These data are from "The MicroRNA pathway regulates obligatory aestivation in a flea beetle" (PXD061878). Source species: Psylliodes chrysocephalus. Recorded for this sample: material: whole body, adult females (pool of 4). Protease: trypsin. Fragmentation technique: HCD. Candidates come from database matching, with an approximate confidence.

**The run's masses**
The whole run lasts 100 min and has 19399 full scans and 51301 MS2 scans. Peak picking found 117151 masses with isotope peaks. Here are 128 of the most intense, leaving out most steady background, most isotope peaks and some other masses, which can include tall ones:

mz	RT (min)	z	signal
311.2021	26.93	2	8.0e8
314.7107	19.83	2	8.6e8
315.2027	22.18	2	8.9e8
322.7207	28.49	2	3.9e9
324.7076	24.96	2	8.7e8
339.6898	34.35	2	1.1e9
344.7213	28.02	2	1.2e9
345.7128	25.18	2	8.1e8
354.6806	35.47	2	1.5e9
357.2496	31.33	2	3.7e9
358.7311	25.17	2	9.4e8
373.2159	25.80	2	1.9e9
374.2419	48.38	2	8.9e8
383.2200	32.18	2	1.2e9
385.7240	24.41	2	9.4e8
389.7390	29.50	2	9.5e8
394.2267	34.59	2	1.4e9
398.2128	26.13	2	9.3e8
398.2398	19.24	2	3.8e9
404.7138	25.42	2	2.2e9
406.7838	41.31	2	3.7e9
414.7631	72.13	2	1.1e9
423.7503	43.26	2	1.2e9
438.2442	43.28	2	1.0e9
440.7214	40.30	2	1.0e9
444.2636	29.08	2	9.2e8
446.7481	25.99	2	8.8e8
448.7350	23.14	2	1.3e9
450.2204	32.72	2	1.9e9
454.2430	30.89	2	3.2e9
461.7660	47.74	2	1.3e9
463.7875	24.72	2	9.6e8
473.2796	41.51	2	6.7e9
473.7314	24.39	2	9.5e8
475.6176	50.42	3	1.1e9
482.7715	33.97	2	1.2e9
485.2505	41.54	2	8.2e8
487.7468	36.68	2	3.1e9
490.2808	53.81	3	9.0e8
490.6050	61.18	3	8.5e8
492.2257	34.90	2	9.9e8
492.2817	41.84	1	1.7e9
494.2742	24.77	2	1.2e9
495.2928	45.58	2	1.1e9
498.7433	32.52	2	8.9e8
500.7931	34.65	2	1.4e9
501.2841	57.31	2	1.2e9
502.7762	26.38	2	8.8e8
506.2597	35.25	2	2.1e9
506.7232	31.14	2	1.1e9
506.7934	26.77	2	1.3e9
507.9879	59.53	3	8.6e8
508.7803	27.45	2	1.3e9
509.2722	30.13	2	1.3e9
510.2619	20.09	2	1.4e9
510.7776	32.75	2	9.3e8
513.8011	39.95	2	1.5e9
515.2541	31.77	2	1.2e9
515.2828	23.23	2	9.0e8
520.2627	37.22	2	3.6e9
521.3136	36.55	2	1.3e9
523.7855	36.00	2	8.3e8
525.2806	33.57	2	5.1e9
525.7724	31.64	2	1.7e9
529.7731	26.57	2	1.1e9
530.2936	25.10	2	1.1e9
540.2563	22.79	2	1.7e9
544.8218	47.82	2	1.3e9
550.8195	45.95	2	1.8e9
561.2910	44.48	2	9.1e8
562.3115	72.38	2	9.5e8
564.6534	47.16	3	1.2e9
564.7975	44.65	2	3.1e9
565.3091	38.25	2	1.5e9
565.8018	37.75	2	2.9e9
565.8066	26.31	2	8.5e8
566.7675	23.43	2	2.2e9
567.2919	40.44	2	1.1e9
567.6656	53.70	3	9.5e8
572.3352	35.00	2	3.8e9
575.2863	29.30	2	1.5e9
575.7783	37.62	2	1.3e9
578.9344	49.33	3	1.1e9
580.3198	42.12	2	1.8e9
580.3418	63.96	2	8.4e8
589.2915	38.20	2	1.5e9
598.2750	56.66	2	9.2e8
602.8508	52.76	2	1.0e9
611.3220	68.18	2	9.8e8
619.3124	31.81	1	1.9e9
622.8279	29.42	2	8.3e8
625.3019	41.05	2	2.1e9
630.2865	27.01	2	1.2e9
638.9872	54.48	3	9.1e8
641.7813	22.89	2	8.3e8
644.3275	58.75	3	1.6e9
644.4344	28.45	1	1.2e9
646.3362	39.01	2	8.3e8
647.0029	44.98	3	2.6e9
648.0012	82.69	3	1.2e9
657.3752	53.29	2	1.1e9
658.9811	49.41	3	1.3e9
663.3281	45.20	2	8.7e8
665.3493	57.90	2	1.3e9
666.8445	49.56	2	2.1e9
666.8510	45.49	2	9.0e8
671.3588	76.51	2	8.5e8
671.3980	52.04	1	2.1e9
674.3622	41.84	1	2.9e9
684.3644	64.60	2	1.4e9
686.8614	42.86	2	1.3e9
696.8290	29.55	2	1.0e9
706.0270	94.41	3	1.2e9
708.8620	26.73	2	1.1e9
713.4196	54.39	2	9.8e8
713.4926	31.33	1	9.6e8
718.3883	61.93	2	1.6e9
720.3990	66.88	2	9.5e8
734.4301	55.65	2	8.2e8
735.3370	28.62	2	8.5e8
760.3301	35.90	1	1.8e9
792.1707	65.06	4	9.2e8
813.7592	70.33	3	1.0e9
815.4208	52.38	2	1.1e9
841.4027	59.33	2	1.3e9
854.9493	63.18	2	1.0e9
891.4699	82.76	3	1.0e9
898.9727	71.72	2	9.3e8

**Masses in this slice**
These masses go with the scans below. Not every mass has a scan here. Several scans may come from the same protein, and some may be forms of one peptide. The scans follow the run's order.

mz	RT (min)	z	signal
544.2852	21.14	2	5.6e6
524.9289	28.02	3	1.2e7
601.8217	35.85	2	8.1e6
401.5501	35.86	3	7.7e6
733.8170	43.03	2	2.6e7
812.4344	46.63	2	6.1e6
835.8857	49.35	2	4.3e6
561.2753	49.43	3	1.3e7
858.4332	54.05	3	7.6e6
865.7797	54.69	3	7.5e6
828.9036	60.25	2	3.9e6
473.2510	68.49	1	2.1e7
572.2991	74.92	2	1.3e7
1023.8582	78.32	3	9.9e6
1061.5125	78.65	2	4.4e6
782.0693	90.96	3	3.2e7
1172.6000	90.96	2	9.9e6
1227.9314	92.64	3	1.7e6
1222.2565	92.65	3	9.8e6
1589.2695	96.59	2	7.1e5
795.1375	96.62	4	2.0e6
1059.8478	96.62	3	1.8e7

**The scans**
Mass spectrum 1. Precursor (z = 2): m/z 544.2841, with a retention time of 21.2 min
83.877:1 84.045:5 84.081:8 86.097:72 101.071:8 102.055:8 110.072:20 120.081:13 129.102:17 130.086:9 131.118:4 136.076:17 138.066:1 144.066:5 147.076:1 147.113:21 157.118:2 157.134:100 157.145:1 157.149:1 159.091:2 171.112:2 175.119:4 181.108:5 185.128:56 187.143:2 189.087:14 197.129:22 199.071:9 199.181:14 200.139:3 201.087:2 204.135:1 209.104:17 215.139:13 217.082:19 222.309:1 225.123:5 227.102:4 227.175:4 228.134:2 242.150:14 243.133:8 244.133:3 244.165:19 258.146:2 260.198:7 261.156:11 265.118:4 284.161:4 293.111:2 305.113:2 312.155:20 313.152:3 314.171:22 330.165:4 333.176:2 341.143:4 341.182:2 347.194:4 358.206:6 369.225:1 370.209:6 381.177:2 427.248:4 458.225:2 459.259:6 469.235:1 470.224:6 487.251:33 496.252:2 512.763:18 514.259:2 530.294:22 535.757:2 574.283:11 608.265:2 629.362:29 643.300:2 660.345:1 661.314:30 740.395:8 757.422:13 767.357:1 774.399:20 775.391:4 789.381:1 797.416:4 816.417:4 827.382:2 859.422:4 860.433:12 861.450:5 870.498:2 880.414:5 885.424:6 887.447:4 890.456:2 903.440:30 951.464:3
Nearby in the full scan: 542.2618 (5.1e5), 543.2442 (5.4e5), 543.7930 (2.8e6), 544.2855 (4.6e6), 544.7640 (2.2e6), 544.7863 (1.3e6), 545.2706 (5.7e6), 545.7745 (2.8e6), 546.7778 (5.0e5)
Matched peaks: immonium E-H2O (84.045), immonium K-NH3 (84.081), immonium L/I (86.097), immonium E (102.055), y1-H2O (129.102), y1-NH3 (130.086), y1 (147.113), a2 (157.134), b2 (185.128), int. IE-CO (215.139), int. IE-H2O (225.123), int. PE (227.102), int. IE (243.133), y2 (261.156), int. ELS-H2O (312.155), b3 (314.171), int. ELS (330.165), int. PEN (341.143), y4-H2O (469.235), y4-NH3 (470.224), y4 (487.251), y5 (574.283), y6-H2O (643.300), y6 (661.314), y7 (774.399), y8-H2O (885.424), y8 (903.440)
Assignment: AIELSSPENK
P(correct): 0.99
Source protein: Pulmonary surfactant-associated protein B (PSYICH_LOCUS5570, A0A9P0CT77)

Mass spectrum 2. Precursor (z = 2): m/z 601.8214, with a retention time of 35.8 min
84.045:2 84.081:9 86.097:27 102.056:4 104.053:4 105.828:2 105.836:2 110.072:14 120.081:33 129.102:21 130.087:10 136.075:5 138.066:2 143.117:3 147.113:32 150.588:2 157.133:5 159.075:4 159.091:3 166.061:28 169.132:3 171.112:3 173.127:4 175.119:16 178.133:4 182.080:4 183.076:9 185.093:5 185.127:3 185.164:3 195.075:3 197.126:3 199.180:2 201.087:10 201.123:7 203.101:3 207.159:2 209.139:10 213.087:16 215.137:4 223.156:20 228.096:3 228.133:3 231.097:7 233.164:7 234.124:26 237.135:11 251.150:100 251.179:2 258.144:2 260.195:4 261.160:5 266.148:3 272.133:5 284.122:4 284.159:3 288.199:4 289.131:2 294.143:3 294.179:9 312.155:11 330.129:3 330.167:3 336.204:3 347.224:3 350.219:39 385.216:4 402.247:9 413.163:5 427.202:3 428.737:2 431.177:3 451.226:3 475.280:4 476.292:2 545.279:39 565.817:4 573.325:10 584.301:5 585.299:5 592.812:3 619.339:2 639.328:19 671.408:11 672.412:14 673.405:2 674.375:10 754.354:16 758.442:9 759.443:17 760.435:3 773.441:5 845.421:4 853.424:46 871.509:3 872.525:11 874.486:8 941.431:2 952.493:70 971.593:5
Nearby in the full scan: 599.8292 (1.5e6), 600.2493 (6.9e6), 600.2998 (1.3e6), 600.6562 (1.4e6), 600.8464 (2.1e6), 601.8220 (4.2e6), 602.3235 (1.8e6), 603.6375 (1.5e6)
Matched peaks: immonium L/I (86.097), immonium M (104.053), immonium H (110.072), immonium F (120.081), y1 (175.119), int. HV-CO (209.139), a2 (223.156), int. HV (237.135), b2 (251.150), y2-NH3 (289.131), int. HVV (336.204), b3 (350.219), y9^2+ (545.279), precursor-H2O^2+ (592.812), y5 (639.328), y6 (754.354), y7 (853.424), y8 (952.493)
Assignment: LHVVDSFVMR
P(correct): 0.99
Source protein: CAP-Gly domain-containing protein (PSYICH_LOCUS4911, A0A9P0CQ96)

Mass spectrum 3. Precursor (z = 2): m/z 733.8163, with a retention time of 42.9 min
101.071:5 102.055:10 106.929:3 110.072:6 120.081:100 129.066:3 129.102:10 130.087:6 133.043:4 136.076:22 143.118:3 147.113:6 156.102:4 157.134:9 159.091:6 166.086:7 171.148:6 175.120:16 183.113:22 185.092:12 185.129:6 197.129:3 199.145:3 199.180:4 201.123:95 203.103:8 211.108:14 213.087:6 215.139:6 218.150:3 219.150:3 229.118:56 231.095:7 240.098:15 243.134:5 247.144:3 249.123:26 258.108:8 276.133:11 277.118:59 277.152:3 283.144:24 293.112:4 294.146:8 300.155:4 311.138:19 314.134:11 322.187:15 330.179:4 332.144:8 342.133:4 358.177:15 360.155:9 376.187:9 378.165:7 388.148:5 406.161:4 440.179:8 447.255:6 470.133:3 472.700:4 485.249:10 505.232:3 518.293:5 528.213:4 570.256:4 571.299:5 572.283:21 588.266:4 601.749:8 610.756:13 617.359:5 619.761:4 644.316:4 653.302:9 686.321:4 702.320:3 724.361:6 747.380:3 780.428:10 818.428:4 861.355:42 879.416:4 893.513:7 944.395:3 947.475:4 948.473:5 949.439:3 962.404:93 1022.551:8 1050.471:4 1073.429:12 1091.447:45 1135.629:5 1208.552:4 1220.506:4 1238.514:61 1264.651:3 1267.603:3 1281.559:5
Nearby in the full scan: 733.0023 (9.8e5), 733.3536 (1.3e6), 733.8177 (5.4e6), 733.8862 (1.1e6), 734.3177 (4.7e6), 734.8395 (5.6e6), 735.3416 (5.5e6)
Matched peaks: a1 (102.055), immonium F (120.081), immonium C(cam) (133.043), immonium Y (136.076), y1 (175.120), a2 (201.123), b2-H2O (211.108), int. VF-CO (219.150), b2 (229.118), int. VF (247.144), int. FE-CO (249.123), int. FE (277.118), int. YF-CO (283.144), int. YF (311.138), y2 (322.187), b3-H2O (358.177), int. FET-H2O (360.155), b3 (376.187), int. FET (378.165), y7-H2O^2+ (472.700), y3 (485.249), b4 (505.232), y4 (572.283), b5-H2O (588.266), y9-H2O^2+ (610.756), y9^2+ (619.761), y6 (861.355), y7-H2O (944.395), y7 (962.404), y8-H2O (1073.429), y8 (1091.447), y9-H2O (1220.506), y9 (1238.514)
Assignment: EVFETEC(+57.02)SYFR
P(correct): 0.99
Source protein: Pulmonary surfactant-associated protein B (PSYICH_LOCUS5570, A0A9P0CT77)

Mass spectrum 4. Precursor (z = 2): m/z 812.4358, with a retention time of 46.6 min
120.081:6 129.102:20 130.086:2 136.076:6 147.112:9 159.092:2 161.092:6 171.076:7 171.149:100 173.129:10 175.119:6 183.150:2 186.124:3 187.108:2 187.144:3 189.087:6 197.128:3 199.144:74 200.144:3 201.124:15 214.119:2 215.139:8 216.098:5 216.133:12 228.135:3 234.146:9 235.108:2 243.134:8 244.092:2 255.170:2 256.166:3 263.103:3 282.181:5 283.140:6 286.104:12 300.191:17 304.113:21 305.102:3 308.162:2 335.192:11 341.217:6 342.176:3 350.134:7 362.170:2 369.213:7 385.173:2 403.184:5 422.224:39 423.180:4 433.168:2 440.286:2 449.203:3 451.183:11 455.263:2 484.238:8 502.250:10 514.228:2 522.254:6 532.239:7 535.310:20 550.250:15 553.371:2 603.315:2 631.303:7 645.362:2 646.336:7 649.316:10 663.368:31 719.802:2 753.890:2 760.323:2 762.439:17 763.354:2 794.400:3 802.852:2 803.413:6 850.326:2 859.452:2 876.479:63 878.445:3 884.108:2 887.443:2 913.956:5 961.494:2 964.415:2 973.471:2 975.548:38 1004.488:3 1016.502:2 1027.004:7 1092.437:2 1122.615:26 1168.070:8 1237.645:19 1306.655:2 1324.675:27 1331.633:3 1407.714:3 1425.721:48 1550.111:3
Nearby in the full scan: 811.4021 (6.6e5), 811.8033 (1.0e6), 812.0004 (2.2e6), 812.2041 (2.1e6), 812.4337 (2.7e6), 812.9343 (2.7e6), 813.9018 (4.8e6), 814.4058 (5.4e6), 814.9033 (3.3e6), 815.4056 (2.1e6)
Matched peaks: immonium F (120.081), y1-H2O (129.102), y1-NH3 (130.086), y1 (147.112), int. TS-CO (161.092), int. TS-H2O (171.076), a2 (171.149), int. VT-CO (173.129), int. VN-CO (186.124), int. TS (189.087), b2 (199.144), int. VT (201.124), int. VN (214.119), y2-H2O (216.133), int. VQ (228.135), y2 (234.146), int. DF-CO (235.108), int. DF (263.103), b3-H2O (282.181), int. TSD-H2O (286.104), b3 (300.191), int. TSD (304.113), y3 (335.192), int. VQI (341.217), int. NVQ (342.176), int. SDF (350.134), int. DFV (362.170), b4-H2O (369.213), int. VTSD (403.184), y4 (422.224), int. SDFV (449.203), int. TSDF (451.183), int. NVQI (455.263), b5-H2O (484.238), b5 (502.250), y5 (535.310), b6-H2O (631.303), y6-H2O (645.362), y6-NH3 (646.336), b6 (649.316), y6 (663.368), y14-H2O^2+ (753.890), y7 (762.439), y8-NH3 (859.452), y8 (876.479), b9 (961.494), y9 (975.548), y10 (1122.615), y11 (1237.645), y12-H2O (1306.655), y12 (1324.675), y13-H2O (1407.714), y13 (1425.721)
Assignment: VVTSDFVNVQISTSK
P(correct): 0.99
Source protein: CAP-Gly domain-containing protein (PSYICH_LOCUS4911, A0A9P0CQ96)

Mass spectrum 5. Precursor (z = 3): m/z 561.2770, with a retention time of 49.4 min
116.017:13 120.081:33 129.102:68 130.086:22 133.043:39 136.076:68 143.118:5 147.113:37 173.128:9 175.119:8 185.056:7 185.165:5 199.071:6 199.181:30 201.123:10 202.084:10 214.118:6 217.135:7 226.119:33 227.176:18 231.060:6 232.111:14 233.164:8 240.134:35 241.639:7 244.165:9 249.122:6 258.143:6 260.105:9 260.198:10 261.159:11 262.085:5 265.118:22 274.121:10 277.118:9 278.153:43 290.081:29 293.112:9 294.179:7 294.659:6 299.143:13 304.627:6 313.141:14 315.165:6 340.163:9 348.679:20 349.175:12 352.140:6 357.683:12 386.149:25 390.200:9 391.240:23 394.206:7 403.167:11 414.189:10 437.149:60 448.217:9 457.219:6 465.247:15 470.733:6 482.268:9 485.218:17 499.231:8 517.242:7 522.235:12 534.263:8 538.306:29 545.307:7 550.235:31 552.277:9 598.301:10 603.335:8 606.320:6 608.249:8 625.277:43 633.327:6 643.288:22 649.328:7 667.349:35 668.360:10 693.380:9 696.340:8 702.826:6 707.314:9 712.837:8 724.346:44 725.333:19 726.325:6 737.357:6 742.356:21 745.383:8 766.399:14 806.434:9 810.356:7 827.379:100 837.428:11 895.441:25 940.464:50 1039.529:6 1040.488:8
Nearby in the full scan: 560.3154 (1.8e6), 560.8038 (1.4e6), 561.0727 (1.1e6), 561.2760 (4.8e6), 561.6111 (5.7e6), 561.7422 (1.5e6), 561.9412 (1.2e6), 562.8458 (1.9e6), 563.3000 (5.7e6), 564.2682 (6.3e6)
Matched peaks: immonium F (120.081), y1-H2O (129.102), y1-NH3 (130.086), immonium C(cam) (133.043), y1 (147.113), int. PQ (226.119), int. C(+57.02)V-CO (232.111), int. FI-CO (233.164), b2-H2O (240.134), int. EF-CO (249.122), b2 (258.143), int. C(+57.02)V (260.105), int. FI (261.159), int. C(+57.02)E-CO (262.085), int. LC(+57.02) (274.121), int. EF (277.118), y2 (278.153), int. C(+57.02)E (290.081), b5-H2O^2+ (313.141), int. PQC(+57.02) (386.149), int. EFI (390.200), y3 (391.240), int. LC(+57.02)E (403.167), y6^2+ (414.189), int. C(+57.02)EF (437.149), b4-H2O (465.247), y7^2+ (470.733), int. PQC(+57.02)V (485.218), b8-H2O^2+ (499.231), y4 (538.306), int. LC(+57.02)EF (550.235), int. PQC(+57.02)VL (598.301), b5-H2O (625.277), b5 (643.288), y5 (667.349), y11^2+ (712.837), b6-H2O (724.346), b6-NH3 (725.333), b6 (742.356), y6-NH3 (810.356), y6 (827.379), b7-H2O (837.428), y7 (940.464), y8 (1039.529)
Assignment: EKPQC(+57.02)VLC(+57.02)EFIMK
P(correct): 0.99
Source protein: Pulmonary surfactant-associated protein B (PSYICH_LOCUS5570, A0A9P0CT77)

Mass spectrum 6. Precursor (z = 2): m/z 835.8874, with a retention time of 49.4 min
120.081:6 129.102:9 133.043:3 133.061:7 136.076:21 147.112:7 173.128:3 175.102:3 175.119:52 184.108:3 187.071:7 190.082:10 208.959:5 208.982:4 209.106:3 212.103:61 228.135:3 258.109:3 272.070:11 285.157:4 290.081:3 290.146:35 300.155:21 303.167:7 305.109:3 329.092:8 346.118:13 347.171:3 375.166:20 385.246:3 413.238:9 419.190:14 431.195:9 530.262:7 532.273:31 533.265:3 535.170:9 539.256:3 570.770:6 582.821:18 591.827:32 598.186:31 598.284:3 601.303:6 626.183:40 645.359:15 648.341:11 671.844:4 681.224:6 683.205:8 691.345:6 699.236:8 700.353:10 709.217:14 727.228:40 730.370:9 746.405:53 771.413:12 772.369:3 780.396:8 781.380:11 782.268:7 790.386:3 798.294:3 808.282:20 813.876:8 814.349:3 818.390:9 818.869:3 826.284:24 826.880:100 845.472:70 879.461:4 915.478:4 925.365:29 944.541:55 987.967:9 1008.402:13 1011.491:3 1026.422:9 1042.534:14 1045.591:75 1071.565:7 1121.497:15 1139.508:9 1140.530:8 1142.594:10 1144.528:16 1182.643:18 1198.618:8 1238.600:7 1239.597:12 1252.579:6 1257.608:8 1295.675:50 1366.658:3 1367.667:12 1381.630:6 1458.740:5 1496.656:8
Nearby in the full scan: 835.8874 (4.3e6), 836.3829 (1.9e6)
Matched peaks: a1 (133.043), y1 (175.119), b2 (272.070), y2 (290.146), b3 (329.092), y3 (419.190), y4 (532.273), y10-H2O^2+ (582.821), y10^2+ (591.827), a5 (598.186), b5 (626.183), y5 (645.359), y11^2+ (671.844), y12-H2O^2+ (691.345), a6 (699.236), y12^2+ (700.353), b6-H2O (709.217), b6 (727.228), y6 (746.405), b7-H2O (808.282), precursor-H2O^2+ (826.880), y7 (845.472), b8 (925.365), y8 (944.541), b9-H2O (1008.402), b9 (1026.422), y9 (1045.591), b10-H2O (1121.497), b10 (1139.508), y10 (1182.643), b11 (1252.579), b12 (1381.630), b13 (1496.656)
Assignment: C(+57.02)Q(-17.03)GC(+57.02)HTVVTILEDR
P(correct): 0.90
Source protein: Pulmonary surfactant-associated protein B (PSYICH_LOCUS5570, A0A9P0CT77)

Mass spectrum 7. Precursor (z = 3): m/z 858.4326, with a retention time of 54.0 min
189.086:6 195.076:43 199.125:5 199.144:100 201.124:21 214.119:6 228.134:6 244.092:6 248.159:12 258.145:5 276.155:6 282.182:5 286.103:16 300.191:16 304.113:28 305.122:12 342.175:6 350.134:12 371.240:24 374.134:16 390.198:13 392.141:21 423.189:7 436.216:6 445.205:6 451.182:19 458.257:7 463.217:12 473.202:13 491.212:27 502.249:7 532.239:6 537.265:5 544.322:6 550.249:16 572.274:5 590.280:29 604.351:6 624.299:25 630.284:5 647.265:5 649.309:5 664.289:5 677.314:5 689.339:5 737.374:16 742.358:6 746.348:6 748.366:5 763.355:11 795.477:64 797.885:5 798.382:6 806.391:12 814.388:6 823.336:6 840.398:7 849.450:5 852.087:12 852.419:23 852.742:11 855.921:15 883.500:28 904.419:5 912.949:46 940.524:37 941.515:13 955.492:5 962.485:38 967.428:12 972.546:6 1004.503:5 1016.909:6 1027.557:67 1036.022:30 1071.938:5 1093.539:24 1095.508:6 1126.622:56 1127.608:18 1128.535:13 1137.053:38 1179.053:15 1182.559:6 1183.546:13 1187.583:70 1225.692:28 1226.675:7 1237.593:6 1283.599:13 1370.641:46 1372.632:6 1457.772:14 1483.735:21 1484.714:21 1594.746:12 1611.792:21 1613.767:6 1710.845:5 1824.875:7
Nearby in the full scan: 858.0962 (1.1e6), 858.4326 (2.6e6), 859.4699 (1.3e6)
Matched peaks: int. TS (189.086), b2 (199.144), int. VT (201.124), int. VN (214.119), int. VQ (228.134), int. NE (244.092), y2-H2O (258.145), y2 (276.155), b3-H2O (282.182), int. TSD-H2O (286.103), b3 (300.191), int. TSD (304.113), int. NVQ (342.175), int. SDF (350.134), y3 (390.198), int. TSDF (451.182), int. DISF (463.217), b5 (502.249), y4 (537.265), y5 (624.299), b6 (649.309), y12-NH3^2+ (677.314), y6 (737.374), y13^2+ (742.358), y14-NH3^2+ (797.885), y14-NH3^2+ 13C (798.382), y14^2+ (806.391), precursor-H2O^3+ (852.087), y7 (852.419), y15^2+ (855.921), y16^2+ (912.949), y17^2+ (962.485), y8 (967.428), y18^2+ (1036.022), y19^2+ (1093.539), y20-NH3^2+ (1128.535), y20^2+ (1137.053), y21-NH3^2+ (1179.053), y10 (1182.559), y21^2+ (1187.583), y11 (1283.599), y12 (1370.641), y13 (1483.735), y14-NH3 (1594.746), y14 (1611.792), y15 (1710.845), y16 (1824.875)
Assignment: VVTSDFVNVQISTSKDDISFNEK isolated at M+1
P(correct): 0.99
Source protein: CAP-Gly domain-containing protein (PSYICH_LOCUS4911, A0A9P0CQ96)

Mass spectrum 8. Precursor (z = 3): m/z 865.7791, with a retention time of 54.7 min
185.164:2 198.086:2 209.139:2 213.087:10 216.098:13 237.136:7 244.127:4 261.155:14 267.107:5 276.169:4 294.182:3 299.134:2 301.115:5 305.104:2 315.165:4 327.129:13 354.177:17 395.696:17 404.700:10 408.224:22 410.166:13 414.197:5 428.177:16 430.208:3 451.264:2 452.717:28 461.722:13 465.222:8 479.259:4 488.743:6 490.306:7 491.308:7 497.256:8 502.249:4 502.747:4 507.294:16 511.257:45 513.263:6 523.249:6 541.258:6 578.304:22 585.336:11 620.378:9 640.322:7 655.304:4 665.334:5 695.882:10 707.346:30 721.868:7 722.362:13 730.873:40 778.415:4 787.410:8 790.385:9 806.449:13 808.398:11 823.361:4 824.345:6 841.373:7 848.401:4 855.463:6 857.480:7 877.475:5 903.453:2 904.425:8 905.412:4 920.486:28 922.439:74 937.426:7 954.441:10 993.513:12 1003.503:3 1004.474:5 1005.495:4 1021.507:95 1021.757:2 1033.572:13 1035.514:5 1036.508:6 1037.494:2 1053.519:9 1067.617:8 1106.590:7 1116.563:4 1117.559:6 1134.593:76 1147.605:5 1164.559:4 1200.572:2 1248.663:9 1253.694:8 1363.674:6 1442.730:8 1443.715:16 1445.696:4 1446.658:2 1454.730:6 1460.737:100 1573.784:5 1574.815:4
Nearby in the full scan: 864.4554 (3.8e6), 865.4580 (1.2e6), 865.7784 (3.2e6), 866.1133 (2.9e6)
Matched peaks: int. TN-H2O (198.086), a2 (209.139), int. PD (213.087), int. TN (216.098), b2 (237.136), y2-NH3 (244.127), y2 (261.155), int. NGE (301.115), int. TNV (315.165), int. PDN (327.129), b7^2+ (354.177), b8-H2O^2+ (395.696), b8^2+ (404.700), y3 (408.224), int. GNIE (414.197), int. PDNT (428.177), b9-H2O^2+ (452.717), b9^2+ (461.722), b5 (465.222), b10-H2O^2+ (502.249), b10-NH3^2+ (502.747), y4 (507.294), b10^2+ (511.257), b6 (578.304), y5 (620.378), int. PDNTIN (655.304), b13-NH3^2+ (665.334), b7 (707.346), y13-NH3^2+ (722.362), y14-H2O^2+ (778.415), y14^2+ (787.410), b8-H2O (790.385), y7 (806.449), b8 (808.398), y8-NH3 (903.453), b9-H2O (904.425), b9-NH3 (905.412), y8 (920.486), b9 (922.439), a10 (993.513), b10-H2O (1003.503), b10-NH3 (1004.474), b10 (1021.507), y9 (1033.572), b20-H2O^2+ (1035.514), a11 (1106.590), b11-NH3 (1117.559), b11 (1134.593), y11 (1248.663), y12 (1363.674)
Assignment: HVGGNIETNVIPDNTINGEIVFNK isolated at M+1
P(correct): 0.99
Source protein: Pulmonary surfactant-associated protein B (PSYICH_LOCUS5570, A0A9P0CT77)

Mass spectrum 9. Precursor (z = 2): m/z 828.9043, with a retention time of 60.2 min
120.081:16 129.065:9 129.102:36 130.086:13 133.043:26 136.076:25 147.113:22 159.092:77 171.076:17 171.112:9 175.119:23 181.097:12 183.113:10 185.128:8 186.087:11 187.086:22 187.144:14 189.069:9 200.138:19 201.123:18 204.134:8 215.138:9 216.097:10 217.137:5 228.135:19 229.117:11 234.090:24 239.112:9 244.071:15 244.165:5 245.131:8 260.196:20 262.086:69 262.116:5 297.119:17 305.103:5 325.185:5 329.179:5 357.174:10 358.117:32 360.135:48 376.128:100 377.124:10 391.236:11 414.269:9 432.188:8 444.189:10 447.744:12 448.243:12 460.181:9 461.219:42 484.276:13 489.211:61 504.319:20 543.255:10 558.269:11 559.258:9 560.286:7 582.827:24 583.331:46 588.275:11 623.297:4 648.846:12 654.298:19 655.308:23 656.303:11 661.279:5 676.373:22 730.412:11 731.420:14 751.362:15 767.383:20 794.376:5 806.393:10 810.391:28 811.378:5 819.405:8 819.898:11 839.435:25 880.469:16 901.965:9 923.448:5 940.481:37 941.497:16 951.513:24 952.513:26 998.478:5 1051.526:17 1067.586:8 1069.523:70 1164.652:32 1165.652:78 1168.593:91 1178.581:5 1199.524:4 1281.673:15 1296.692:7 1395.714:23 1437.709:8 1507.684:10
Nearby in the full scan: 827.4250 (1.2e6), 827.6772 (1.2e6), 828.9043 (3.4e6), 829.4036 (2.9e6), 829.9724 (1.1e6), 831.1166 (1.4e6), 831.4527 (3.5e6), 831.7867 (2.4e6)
Matched peaks: y1-H2O (129.102), y1-NH3 (130.086), a1 (133.043), immonium Y (136.076), y1 (147.113), a2 (234.090), b2-H2O (244.071), y2 (260.196), b2 (262.086), int. TNI (329.179), b3-H2O (358.117), b3 (376.128), y3 (391.236), a4 (461.219), b4 (489.211), y4 (504.319), a5 (560.286), b5 (588.275), y6 (676.373), precursor-H2O^2+ (819.898), y7 (839.435), y8-NH3 (923.448), y8 (940.481), y9 (1069.523), y10 (1168.593), y11 (1281.673), y12 (1395.714)
Assignment: C(+57.02)TNIVETYGDLMIK
P(correct): 0.99
Source protein: Pulmonary surfactant-associated protein B (PSYICH_LOCUS5570, A0A9P0CT77)

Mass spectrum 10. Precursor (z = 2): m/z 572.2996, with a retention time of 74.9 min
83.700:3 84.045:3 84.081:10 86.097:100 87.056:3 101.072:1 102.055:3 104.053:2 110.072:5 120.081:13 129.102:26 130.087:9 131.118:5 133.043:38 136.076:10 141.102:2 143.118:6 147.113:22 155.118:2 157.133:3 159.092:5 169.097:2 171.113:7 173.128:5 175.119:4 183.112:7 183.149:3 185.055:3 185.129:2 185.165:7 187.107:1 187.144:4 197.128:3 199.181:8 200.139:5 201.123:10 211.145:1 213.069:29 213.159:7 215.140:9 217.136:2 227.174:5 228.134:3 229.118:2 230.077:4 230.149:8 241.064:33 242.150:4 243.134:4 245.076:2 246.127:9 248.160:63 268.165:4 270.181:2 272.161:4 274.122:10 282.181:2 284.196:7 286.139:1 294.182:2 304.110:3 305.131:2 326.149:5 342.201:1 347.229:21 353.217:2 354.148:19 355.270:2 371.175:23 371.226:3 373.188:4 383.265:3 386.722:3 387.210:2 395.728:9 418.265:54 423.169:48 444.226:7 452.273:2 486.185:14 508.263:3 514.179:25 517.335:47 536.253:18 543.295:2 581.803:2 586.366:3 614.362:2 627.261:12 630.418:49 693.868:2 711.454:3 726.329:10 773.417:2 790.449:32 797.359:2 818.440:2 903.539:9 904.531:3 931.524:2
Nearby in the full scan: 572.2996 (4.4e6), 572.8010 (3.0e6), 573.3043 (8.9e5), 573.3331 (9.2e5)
Matched peaks: immonium K-NH3 (84.081), immonium L/I (86.097), y1-H2O (129.102), y1-NH3 (130.087), immonium C(cam) (133.043), int. VA-CO (143.118), y1 (147.113), int. VA (171.113), int. VT-CO (173.128), int. VT-H2O (183.112), int. PL-CO (183.149), int. LV-CO (185.165), int. VT (201.123), int. PL (211.145), a2 (213.069), int. LV (213.159), y2-H2O (230.149), b2 (241.064), int. LC(+57.02)-CO (246.127), y2 (248.160), int. VAV (270.181), int. AVT (272.161), int. LC(+57.02) (274.122), int. LVA (284.196), a3 (326.149), y3 (347.229), b3 (354.148), int. PLC(+57.02) (371.175), int. VAVT (371.226), int. C(+57.02)LV (373.188), int. LVAV (383.265), y7-H2O^2+ (386.722), y7^2+ (395.728), y4 (418.265), int. C(+57.02)LVA (444.226), y8^2+ (452.273), a4 (486.185), b4 (514.179), y5 (517.335), b5 (627.261), y6 (630.418), b6 (726.329), y7-NH3 (773.417), y7 (790.449), y8 (903.539)
Assignment: C(+39.99)PLC(+57.02)LVAVTK
P(correct): 0.75
Source protein: Pulmonary surfactant-associated protein B (PSYICH_LOCUS5570, A0A9P0CT77), if the peptide is right

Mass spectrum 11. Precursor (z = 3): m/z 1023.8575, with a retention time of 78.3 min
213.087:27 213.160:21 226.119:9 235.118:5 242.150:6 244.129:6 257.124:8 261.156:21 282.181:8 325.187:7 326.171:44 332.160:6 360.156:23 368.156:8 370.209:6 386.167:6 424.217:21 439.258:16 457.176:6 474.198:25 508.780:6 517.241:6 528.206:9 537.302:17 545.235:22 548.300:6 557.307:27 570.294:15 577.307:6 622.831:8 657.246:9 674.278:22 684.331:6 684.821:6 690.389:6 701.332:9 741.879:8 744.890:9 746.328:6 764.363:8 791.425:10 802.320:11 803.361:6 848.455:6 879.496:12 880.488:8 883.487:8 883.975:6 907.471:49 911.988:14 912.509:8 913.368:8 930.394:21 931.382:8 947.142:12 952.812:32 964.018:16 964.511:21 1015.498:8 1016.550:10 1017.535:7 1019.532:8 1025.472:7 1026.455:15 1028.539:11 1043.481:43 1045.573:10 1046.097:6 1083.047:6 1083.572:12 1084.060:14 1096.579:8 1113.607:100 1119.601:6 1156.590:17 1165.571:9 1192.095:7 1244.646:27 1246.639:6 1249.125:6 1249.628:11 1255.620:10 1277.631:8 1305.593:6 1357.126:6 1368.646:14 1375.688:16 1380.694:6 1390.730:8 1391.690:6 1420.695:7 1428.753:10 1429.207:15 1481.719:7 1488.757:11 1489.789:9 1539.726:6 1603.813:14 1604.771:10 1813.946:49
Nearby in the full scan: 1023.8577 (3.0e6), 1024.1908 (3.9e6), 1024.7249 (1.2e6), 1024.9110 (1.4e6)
Matched peaks: b2 (213.160), y2-NH3 (244.129), y2 (261.156), int. LPD (326.171), int. PDF (360.156), int. EQQ-H2O (368.156), int. QQL (370.209), int. EQQ (386.167), y3 (424.217), int. LPID (439.258), int. PDFN (474.198), y8^2+ (508.780), y4 (537.302), int. PDFNA (545.235), y9-H2O^2+ (548.300), y9^2+ (557.307), int. PIDLM (570.294), int. PHTQI (577.307), y10^2+ (622.831), int. PDFNAE (674.278), int. PHTQIL (690.389), int. PIDLMM (701.332), y12^2+ (744.890), y7 (879.496), y15^2+ (907.471), y24^3+ (952.812), y16^2+ (964.018), y16^2+ 13C (964.511), y8 (1016.550), precursor-H2O^3+ (1017.535), y17-NH3^2+ (1019.532), y18-NH3^2+ (1083.572), y9-NH3 (1096.579), y9 (1113.607), y19^2+ (1156.590), y20^2+ (1192.095), y10 (1244.646), y21^2+ (1249.125), y21^2+ 13C (1249.628), b11 (1255.620), y11 (1375.688), y12 (1488.757), y13 (1603.813), y15 (1813.946)
Assignment: VLPDFNAEQQLPIDLMMPHTQILYNK isolated at M+1
P(correct): 0.45
Competing matches: VLPDFN(+0.98)AEQQLPIDLMMPHTQILYNK, probability 0.35
Source protein: Pulmonary surfactant-associated protein B (PSYICH_LOCUS5570, A0A9P0CT77)

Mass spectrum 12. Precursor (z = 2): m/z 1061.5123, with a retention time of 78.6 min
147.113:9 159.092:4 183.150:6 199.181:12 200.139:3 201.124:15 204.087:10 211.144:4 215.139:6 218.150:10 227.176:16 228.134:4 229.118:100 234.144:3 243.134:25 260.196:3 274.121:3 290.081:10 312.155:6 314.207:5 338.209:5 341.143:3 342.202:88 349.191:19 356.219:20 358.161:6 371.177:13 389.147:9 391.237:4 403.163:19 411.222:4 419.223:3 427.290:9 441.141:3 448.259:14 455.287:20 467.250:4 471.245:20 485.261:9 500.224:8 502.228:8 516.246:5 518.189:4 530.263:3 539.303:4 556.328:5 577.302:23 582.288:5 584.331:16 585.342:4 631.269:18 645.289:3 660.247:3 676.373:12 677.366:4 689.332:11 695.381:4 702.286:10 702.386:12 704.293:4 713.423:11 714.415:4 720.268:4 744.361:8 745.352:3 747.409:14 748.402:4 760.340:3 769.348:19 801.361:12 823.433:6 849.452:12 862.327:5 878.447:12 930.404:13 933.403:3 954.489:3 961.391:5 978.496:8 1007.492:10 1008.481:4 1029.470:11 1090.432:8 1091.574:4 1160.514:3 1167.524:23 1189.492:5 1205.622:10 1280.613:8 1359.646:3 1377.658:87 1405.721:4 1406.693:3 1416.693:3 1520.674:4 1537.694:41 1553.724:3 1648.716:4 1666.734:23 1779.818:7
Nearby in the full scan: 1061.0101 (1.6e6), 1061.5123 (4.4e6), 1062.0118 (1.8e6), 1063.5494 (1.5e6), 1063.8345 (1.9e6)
Matched peaks: y1 (147.113), int. PI-CO (183.150), int. IL-CO (199.181), y2-H2O (200.139), a2 (201.124), int. PI (211.144), int. EI-CO (215.139), y2 (218.150), int. IL (227.176), b2 (229.118), int. EI (243.134), int. IC(+57.02) (274.121), int. EC(+57.02) (290.081), a3 (314.207), int. EIL-H2O (338.209), b3 (342.202), y3 (349.191), int. EIL (356.219), int. C(+57.02)PI (371.177), int. LEC(+57.02) (403.163), a4 (427.290), y4 (448.259), b4 (455.287), int. EILE (485.261), int. ILEC(+57.02) (516.246), y5 (577.302), b5 (584.331), y6 (676.373), y12^2+ (689.332), b6 (744.361), y7 (747.409), y13-H2O^2+ (760.340), y13^2+ (769.348), y8 (878.447), b8 (954.489), y9 (1007.492), y10 (1167.524), y11 (1280.613), y12-H2O (1359.646), y12 (1377.658), y13-NH3 (1520.674), y13 (1537.694), y14-H2O (1648.716), y14 (1666.734), y15 (1779.818)
Assignment: VEILEC(+57.02)PIC(+57.02)EMAVEVMAK isolated at M+1
P(correct): 0.99
Source protein: Pulmonary surfactant-associated protein B (PSYICH_LOCUS5570, A0A9P0CT77)

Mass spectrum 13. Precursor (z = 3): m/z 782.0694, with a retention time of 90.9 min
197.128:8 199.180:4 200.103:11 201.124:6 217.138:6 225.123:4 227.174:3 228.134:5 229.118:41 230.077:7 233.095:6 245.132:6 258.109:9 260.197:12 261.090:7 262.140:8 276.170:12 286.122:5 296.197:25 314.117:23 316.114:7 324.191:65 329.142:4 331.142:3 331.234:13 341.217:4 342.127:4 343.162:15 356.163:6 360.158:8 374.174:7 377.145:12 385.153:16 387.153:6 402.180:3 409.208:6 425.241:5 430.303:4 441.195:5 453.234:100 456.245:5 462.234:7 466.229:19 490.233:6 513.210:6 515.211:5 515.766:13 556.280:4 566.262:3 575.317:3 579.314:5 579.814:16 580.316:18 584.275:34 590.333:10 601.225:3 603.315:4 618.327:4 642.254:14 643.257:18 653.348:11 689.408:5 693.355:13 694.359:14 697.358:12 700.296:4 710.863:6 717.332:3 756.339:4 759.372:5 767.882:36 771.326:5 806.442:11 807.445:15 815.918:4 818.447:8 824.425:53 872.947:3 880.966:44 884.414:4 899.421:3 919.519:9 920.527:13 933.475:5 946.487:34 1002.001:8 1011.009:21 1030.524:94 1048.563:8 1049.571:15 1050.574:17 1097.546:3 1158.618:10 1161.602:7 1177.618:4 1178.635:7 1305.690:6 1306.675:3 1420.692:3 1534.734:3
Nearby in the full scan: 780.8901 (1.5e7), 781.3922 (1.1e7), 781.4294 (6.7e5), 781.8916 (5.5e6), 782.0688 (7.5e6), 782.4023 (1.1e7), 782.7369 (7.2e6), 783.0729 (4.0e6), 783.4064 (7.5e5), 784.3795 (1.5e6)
Matched peaks: a2 (197.128), int. LL-CO (199.180), int. VE-CO (201.124), int. ML-CO (217.138), b2 (225.123), int. LL (227.174), int. LN (228.134), int. VE (229.118), int. ND (230.077), int. EM-CO (233.095), int. ML (245.132), y2 (260.197), int. EM (261.090), int. FK (276.170), a3 (296.197), b3 (324.191), int. C(+57.02)VA (331.142), y3 (331.234), int. LLN (341.217), int. PDE (342.127), int. LND (343.162), int. EML-H2O (356.163), int. VEM (360.158), int. EML (374.174), int. NDF (377.145), a4 (425.241), y4 (430.303), int. PDEV (441.195), b4 (453.234), int. LLND (456.245), int. LNDF (490.233), y9^2+ (515.766), a5 (556.280), b5-H2O (566.262), y10^2+ (579.814), y10^2+ 13C (580.316), b5 (584.275), y5 (590.333), int. PDEVC(+57.02) (601.225), y11^2+ (653.348), y6 (689.408), b6 (697.358), int. PDEVC(+57.02)V (700.296), y12^2+ (710.863), y13-NH3^2+ (759.372), y13^2+ (767.882), y14-NH3^2+ (815.918), y7 (818.447), y14^2+ (824.425), y15^2+ (880.966), y8 (933.475), y16^2+ (946.487), y17-H2O^2+ (1002.001), y17^2+ (1011.009), y9 (1030.524), y10 (1158.618), y11 (1305.690)
Assignment: (-17.03)-QLVEMLLNDFKPDEVC(+57.02)VALK
P(correct): 0.99
Source protein: Pulmonary surfactant-associated protein B (PSYICH_LOCUS5570, A0A9P0CT77)

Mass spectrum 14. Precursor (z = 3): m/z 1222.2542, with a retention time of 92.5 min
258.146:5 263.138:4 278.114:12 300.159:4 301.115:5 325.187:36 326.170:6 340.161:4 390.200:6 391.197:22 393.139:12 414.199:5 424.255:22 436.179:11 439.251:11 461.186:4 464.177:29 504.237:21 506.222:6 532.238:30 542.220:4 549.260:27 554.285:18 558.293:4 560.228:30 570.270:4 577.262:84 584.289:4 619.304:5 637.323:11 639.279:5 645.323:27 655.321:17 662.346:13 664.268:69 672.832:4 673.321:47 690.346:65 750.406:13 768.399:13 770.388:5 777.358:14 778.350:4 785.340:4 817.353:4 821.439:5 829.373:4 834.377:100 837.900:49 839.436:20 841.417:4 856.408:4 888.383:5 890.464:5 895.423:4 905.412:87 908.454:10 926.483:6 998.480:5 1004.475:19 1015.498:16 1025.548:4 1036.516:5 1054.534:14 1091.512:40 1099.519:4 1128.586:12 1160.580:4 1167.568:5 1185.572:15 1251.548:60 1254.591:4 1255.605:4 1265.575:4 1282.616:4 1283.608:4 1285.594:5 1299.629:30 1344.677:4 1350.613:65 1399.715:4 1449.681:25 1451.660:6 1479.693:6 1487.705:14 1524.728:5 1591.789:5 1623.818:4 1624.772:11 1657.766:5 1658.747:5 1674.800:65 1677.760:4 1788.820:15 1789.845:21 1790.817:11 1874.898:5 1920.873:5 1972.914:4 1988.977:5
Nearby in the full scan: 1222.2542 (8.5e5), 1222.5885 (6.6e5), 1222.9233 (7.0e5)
Matched peaks: y2-H2O (258.146), int. NY (278.114), b3 (300.159), int. ADN (301.115), int. PQV (325.187), int. IPD (326.170), y3 (390.200), int. NYI (391.197), int. DNY (393.139), b4 (414.199), int. PQVV (424.255), int. ADNY (464.177), y4 (504.237), int. DNYI (506.222), int. PDLID (554.285), b5-NH3 (560.228), b5 (577.262), int. PQVVC(+57.02) (584.289), a6 (662.346), y5 (664.268), b6-NH3 (673.321), b6 (690.346), y6 (777.358), y7-NH3 (817.353), y15-NH3^2+ (829.373), y7 (834.377), y15^2+ (837.900), y8-NH3 (888.383), y16^2+ (895.423), y8 (905.412), b9-NH3 (998.480), y9 (1004.475), b9 (1015.498), y10 (1091.512), b10 (1128.586), y11 (1251.548), b12 (1344.677), y12 (1350.613), y13 (1449.681), y27^2+ (1487.705), y15-NH3 (1657.766), y15 (1674.800), y16 (1789.845), b17 (1874.898), y17 (1920.873), b18-NH3 (1972.914)
Assignment: IADNYIPDLIDTLASQMN(+0.98)PQVVC(+57.02)SVAGLC(+57.02)NNEK isolated at M+1
P(correct): 0.85
Source protein: Pulmonary surfactant-associated protein B (PSYICH_LOCUS5570, A0A9P0CT77)

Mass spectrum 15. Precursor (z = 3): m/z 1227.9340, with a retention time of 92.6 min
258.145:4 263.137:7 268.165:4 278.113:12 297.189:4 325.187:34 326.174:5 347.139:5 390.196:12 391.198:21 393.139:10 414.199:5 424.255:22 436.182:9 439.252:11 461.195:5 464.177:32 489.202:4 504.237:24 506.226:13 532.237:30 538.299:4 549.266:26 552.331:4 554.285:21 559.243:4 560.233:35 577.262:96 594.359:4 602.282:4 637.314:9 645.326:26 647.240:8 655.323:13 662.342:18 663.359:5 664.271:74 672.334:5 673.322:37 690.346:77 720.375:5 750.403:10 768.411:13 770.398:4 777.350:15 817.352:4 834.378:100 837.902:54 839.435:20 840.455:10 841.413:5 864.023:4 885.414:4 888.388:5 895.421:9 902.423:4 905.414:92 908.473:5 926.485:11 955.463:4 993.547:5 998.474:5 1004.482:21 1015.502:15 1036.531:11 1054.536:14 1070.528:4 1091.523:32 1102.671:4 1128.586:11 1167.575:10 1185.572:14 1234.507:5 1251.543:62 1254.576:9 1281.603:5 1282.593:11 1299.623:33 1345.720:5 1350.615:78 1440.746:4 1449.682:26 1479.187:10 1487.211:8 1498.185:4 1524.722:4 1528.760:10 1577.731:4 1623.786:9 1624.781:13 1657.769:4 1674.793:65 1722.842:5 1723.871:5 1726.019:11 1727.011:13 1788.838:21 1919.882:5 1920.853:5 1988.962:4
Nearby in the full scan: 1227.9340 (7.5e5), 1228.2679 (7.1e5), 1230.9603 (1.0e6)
Matched peaks: y2-H2O (258.145), int. NY (278.113), int. PQV (325.187), int. IPD (326.174), int. VC(+57.02)S (347.139), y3 (390.196), int. NYI (391.198), int. DNY (393.139), b4 (414.199), int. PQVV (424.255), int. IPDL (439.252), int. ADNY (464.177), y4 (504.237), int. DNYI (506.226), a5 (549.266), int. PDLID (554.285), b5-NH3 (560.233), b5 (577.262), y5-NH3 (647.240), y5 (664.271), b6-H2O (672.334), b6-NH3 (673.322), b6 (690.346), y6 (777.350), y7-NH3 (817.352), y7 (834.378), y15^2+ (837.902), y8-NH3 (888.388), b8 (902.423), y8 (905.414), b9-NH3 (998.474), y9 (1004.482), b9 (1015.502), y10 (1091.523), b10 (1128.586), y11-NH3 (1234.507), y11 (1251.543), y12 (1350.615), y13 (1449.682), y14 (1577.731), y29-NH3^2+ (1624.781), y15-NH3 (1657.769), y15 (1674.793), y16 (1788.838)
Assignment: IADNYIPDLIDTLASQM(+15.99)NPQVVC(+57.02)SVAGLC(+57.02)NNEK isolated at M+3
P(correct): 0.85
Source protein: Pulmonary surfactant-associated protein B (PSYICH_LOCUS5570, A0A9P0CT77)

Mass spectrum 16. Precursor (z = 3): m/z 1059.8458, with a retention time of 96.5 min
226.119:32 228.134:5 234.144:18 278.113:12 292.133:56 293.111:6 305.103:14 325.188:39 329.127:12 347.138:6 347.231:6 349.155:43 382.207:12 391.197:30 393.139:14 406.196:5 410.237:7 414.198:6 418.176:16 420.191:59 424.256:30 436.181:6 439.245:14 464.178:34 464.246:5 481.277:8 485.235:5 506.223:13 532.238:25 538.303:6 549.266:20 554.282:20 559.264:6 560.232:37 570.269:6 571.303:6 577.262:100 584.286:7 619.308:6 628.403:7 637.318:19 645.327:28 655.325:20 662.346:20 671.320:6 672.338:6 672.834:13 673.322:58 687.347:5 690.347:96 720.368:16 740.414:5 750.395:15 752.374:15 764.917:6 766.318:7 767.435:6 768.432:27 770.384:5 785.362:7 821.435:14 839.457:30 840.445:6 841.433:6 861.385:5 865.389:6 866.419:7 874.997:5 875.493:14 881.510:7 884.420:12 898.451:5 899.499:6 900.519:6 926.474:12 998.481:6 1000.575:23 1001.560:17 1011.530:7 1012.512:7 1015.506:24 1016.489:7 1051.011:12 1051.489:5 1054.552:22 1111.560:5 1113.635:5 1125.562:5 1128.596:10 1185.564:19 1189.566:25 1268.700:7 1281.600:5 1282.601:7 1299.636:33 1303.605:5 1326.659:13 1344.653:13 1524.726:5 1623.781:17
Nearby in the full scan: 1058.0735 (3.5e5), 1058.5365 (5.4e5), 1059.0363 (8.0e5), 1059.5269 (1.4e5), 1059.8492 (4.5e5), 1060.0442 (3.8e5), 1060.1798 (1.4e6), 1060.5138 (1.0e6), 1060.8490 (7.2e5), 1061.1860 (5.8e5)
Matched peaks: int. VAG (228.134), y2 (292.133), int. PQV (325.188), int. SQM-H2O (329.127), int. SQM (347.138), y3 (349.155), int. NYI (391.197), int. DNY (393.139), b4 (414.198), int. ASQM (418.176), y4 (420.191), int. PQVV (424.256), int. ADNY (464.178), int. DNYI (506.223), a5 (549.266), int. PDLID (554.282), b5-NH3 (560.232), b5 (577.262), int. PQVVC(+57.02) (584.286), a6 (662.346), int. PQVVC(+57.02)S (671.320), b6-H2O (672.338), b6-NH3 (673.322), b6 (690.347), y7 (766.318), b7-NH3 (770.384), y8 (865.389), b8-H2O (884.420), b9-NH3 (998.481), b9 (1015.506), b10-NH3 (1111.560), b10 (1128.596), y11 (1189.566), y12 (1303.605), b12-H2O (1326.659), b12 (1344.653)
Assignment: IADNYIPDLIDTLASQMNPQVVC(+57.02)SVAGLC(+57.02)
P(correct): 0.90
Source protein: Pulmonary surfactant-associated protein B (PSYICH_LOCUS5570, A0A9P0CT77)

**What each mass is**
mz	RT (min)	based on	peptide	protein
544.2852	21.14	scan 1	AIELSSPENK	Pulmonary surfactant-associated protein B (A0A9P0CT77)
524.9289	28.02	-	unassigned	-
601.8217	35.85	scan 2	LHVVDSFVMR	CAP-Gly domain-containing protein (A0A9P0CQ96)
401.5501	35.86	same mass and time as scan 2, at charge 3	LHVVDSFVMR	CAP-Gly domain-containing protein (A0A9P0CQ96)
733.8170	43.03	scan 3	EVFETEC(+57.02)SYFR	Pulmonary surfactant-associated protein B (A0A9P0CT77)
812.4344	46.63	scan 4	VVTSDFVNVQISTSK	CAP-Gly domain-containing protein (A0A9P0CQ96)
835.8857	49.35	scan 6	C(+57.02)Q(-17.03)GC(+57.02)HTVVTILEDR	Pulmonary surfactant-associated protein B (A0A9P0CT77)
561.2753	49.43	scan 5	EKPQC(+57.02)VLC(+57.02)EFIMK	Pulmonary surfactant-associated protein B (A0A9P0CT77)
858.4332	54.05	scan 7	VVTSDFVNVQISTSKDDISFNEK isolated at M+1	CAP-Gly domain-containing protein (A0A9P0CQ96)
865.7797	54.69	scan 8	HVGGNIETNVIPDNTINGEIVFNK isolated at M+1	Pulmonary surfactant-associated protein B (A0A9P0CT77)
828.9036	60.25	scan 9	C(+57.02)TNIVETYGDLMIK	Pulmonary surfactant-associated protein B (A0A9P0CT77)
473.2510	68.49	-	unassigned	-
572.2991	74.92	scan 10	C(+39.99)PLC(+57.02)LVAVTK (uncertain)	Pulmonary surfactant-associated protein B (A0A9P0CT77), if the peptide is right
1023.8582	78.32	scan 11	VLPDFNAEQQLPIDLMMPHTQILYNK isolated at M+1 (uncertain)	Pulmonary surfactant-associated protein B (A0A9P0CT77)
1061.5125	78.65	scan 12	VEILEC(+57.02)PIC(+57.02)EMAVEVMAK isolated at M+1	Pulmonary surfactant-associated protein B (A0A9P0CT77)
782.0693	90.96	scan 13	(-17.03)-QLVEMLLNDFKPDEVC(+57.02)VALK	Pulmonary surfactant-associated protein B (A0A9P0CT77)
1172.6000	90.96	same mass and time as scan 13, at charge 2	(-17.03)-QLVEMLLNDFKPDEVC(+57.02)VALK	Pulmonary surfactant-associated protein B (A0A9P0CT77)
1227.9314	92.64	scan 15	IADNYIPDLIDTLASQM(+15.99)NPQVVC(+57.02)SVAGLC(+57.02)NNEK isolated at M+3	Pulmonary surfactant-associated protein B (A0A9P0CT77)
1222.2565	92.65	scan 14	IADNYIPDLIDTLASQMN(+0.98)PQVVC(+57.02)SVAGLC(+57.02)NNEK isolated at M+1	Pulmonary surfactant-associated protein B (A0A9P0CT77)
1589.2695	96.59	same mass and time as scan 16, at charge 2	IADNYIPDLIDTLASQMNPQVVC(+57.02)SVAGLC(+57.02)	Pulmonary surfactant-associated protein B (A0A9P0CT77)
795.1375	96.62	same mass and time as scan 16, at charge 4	IADNYIPDLIDTLASQMNPQVVC(+57.02)SVAGLC(+57.02)	Pulmonary surfactant-associated protein B (A0A9P0CT77)
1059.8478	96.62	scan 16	IADNYIPDLIDTLASQMNPQVVC(+57.02)SVAGLC(+57.02)	Pulmonary surfactant-associated protein B (A0A9P0CT77)

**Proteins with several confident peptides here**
- Scans 1, 3, 5, 6, 8, 9, 11, 12, 13, 14, 15 and 16: 11 peptides of Pulmonary surfactant-associated protein B (PSYICH_LOCUS5570, A0A9P0CT77). These scans cover residues 105-115, 126-158, 182-195, 381-390, 409-434, 582-601, 619-642, 649-661, 735-752 and 782-795 of its 823 residues. Scan 10 may belong here too.
- Scans 2, 4 and 7: 3 peptides of CAP-Gly domain-containing protein (PSYICH_LOCUS4911, A0A9P0CQ96). These scans cover residues 6-28 and 87-96 of its 242 residues.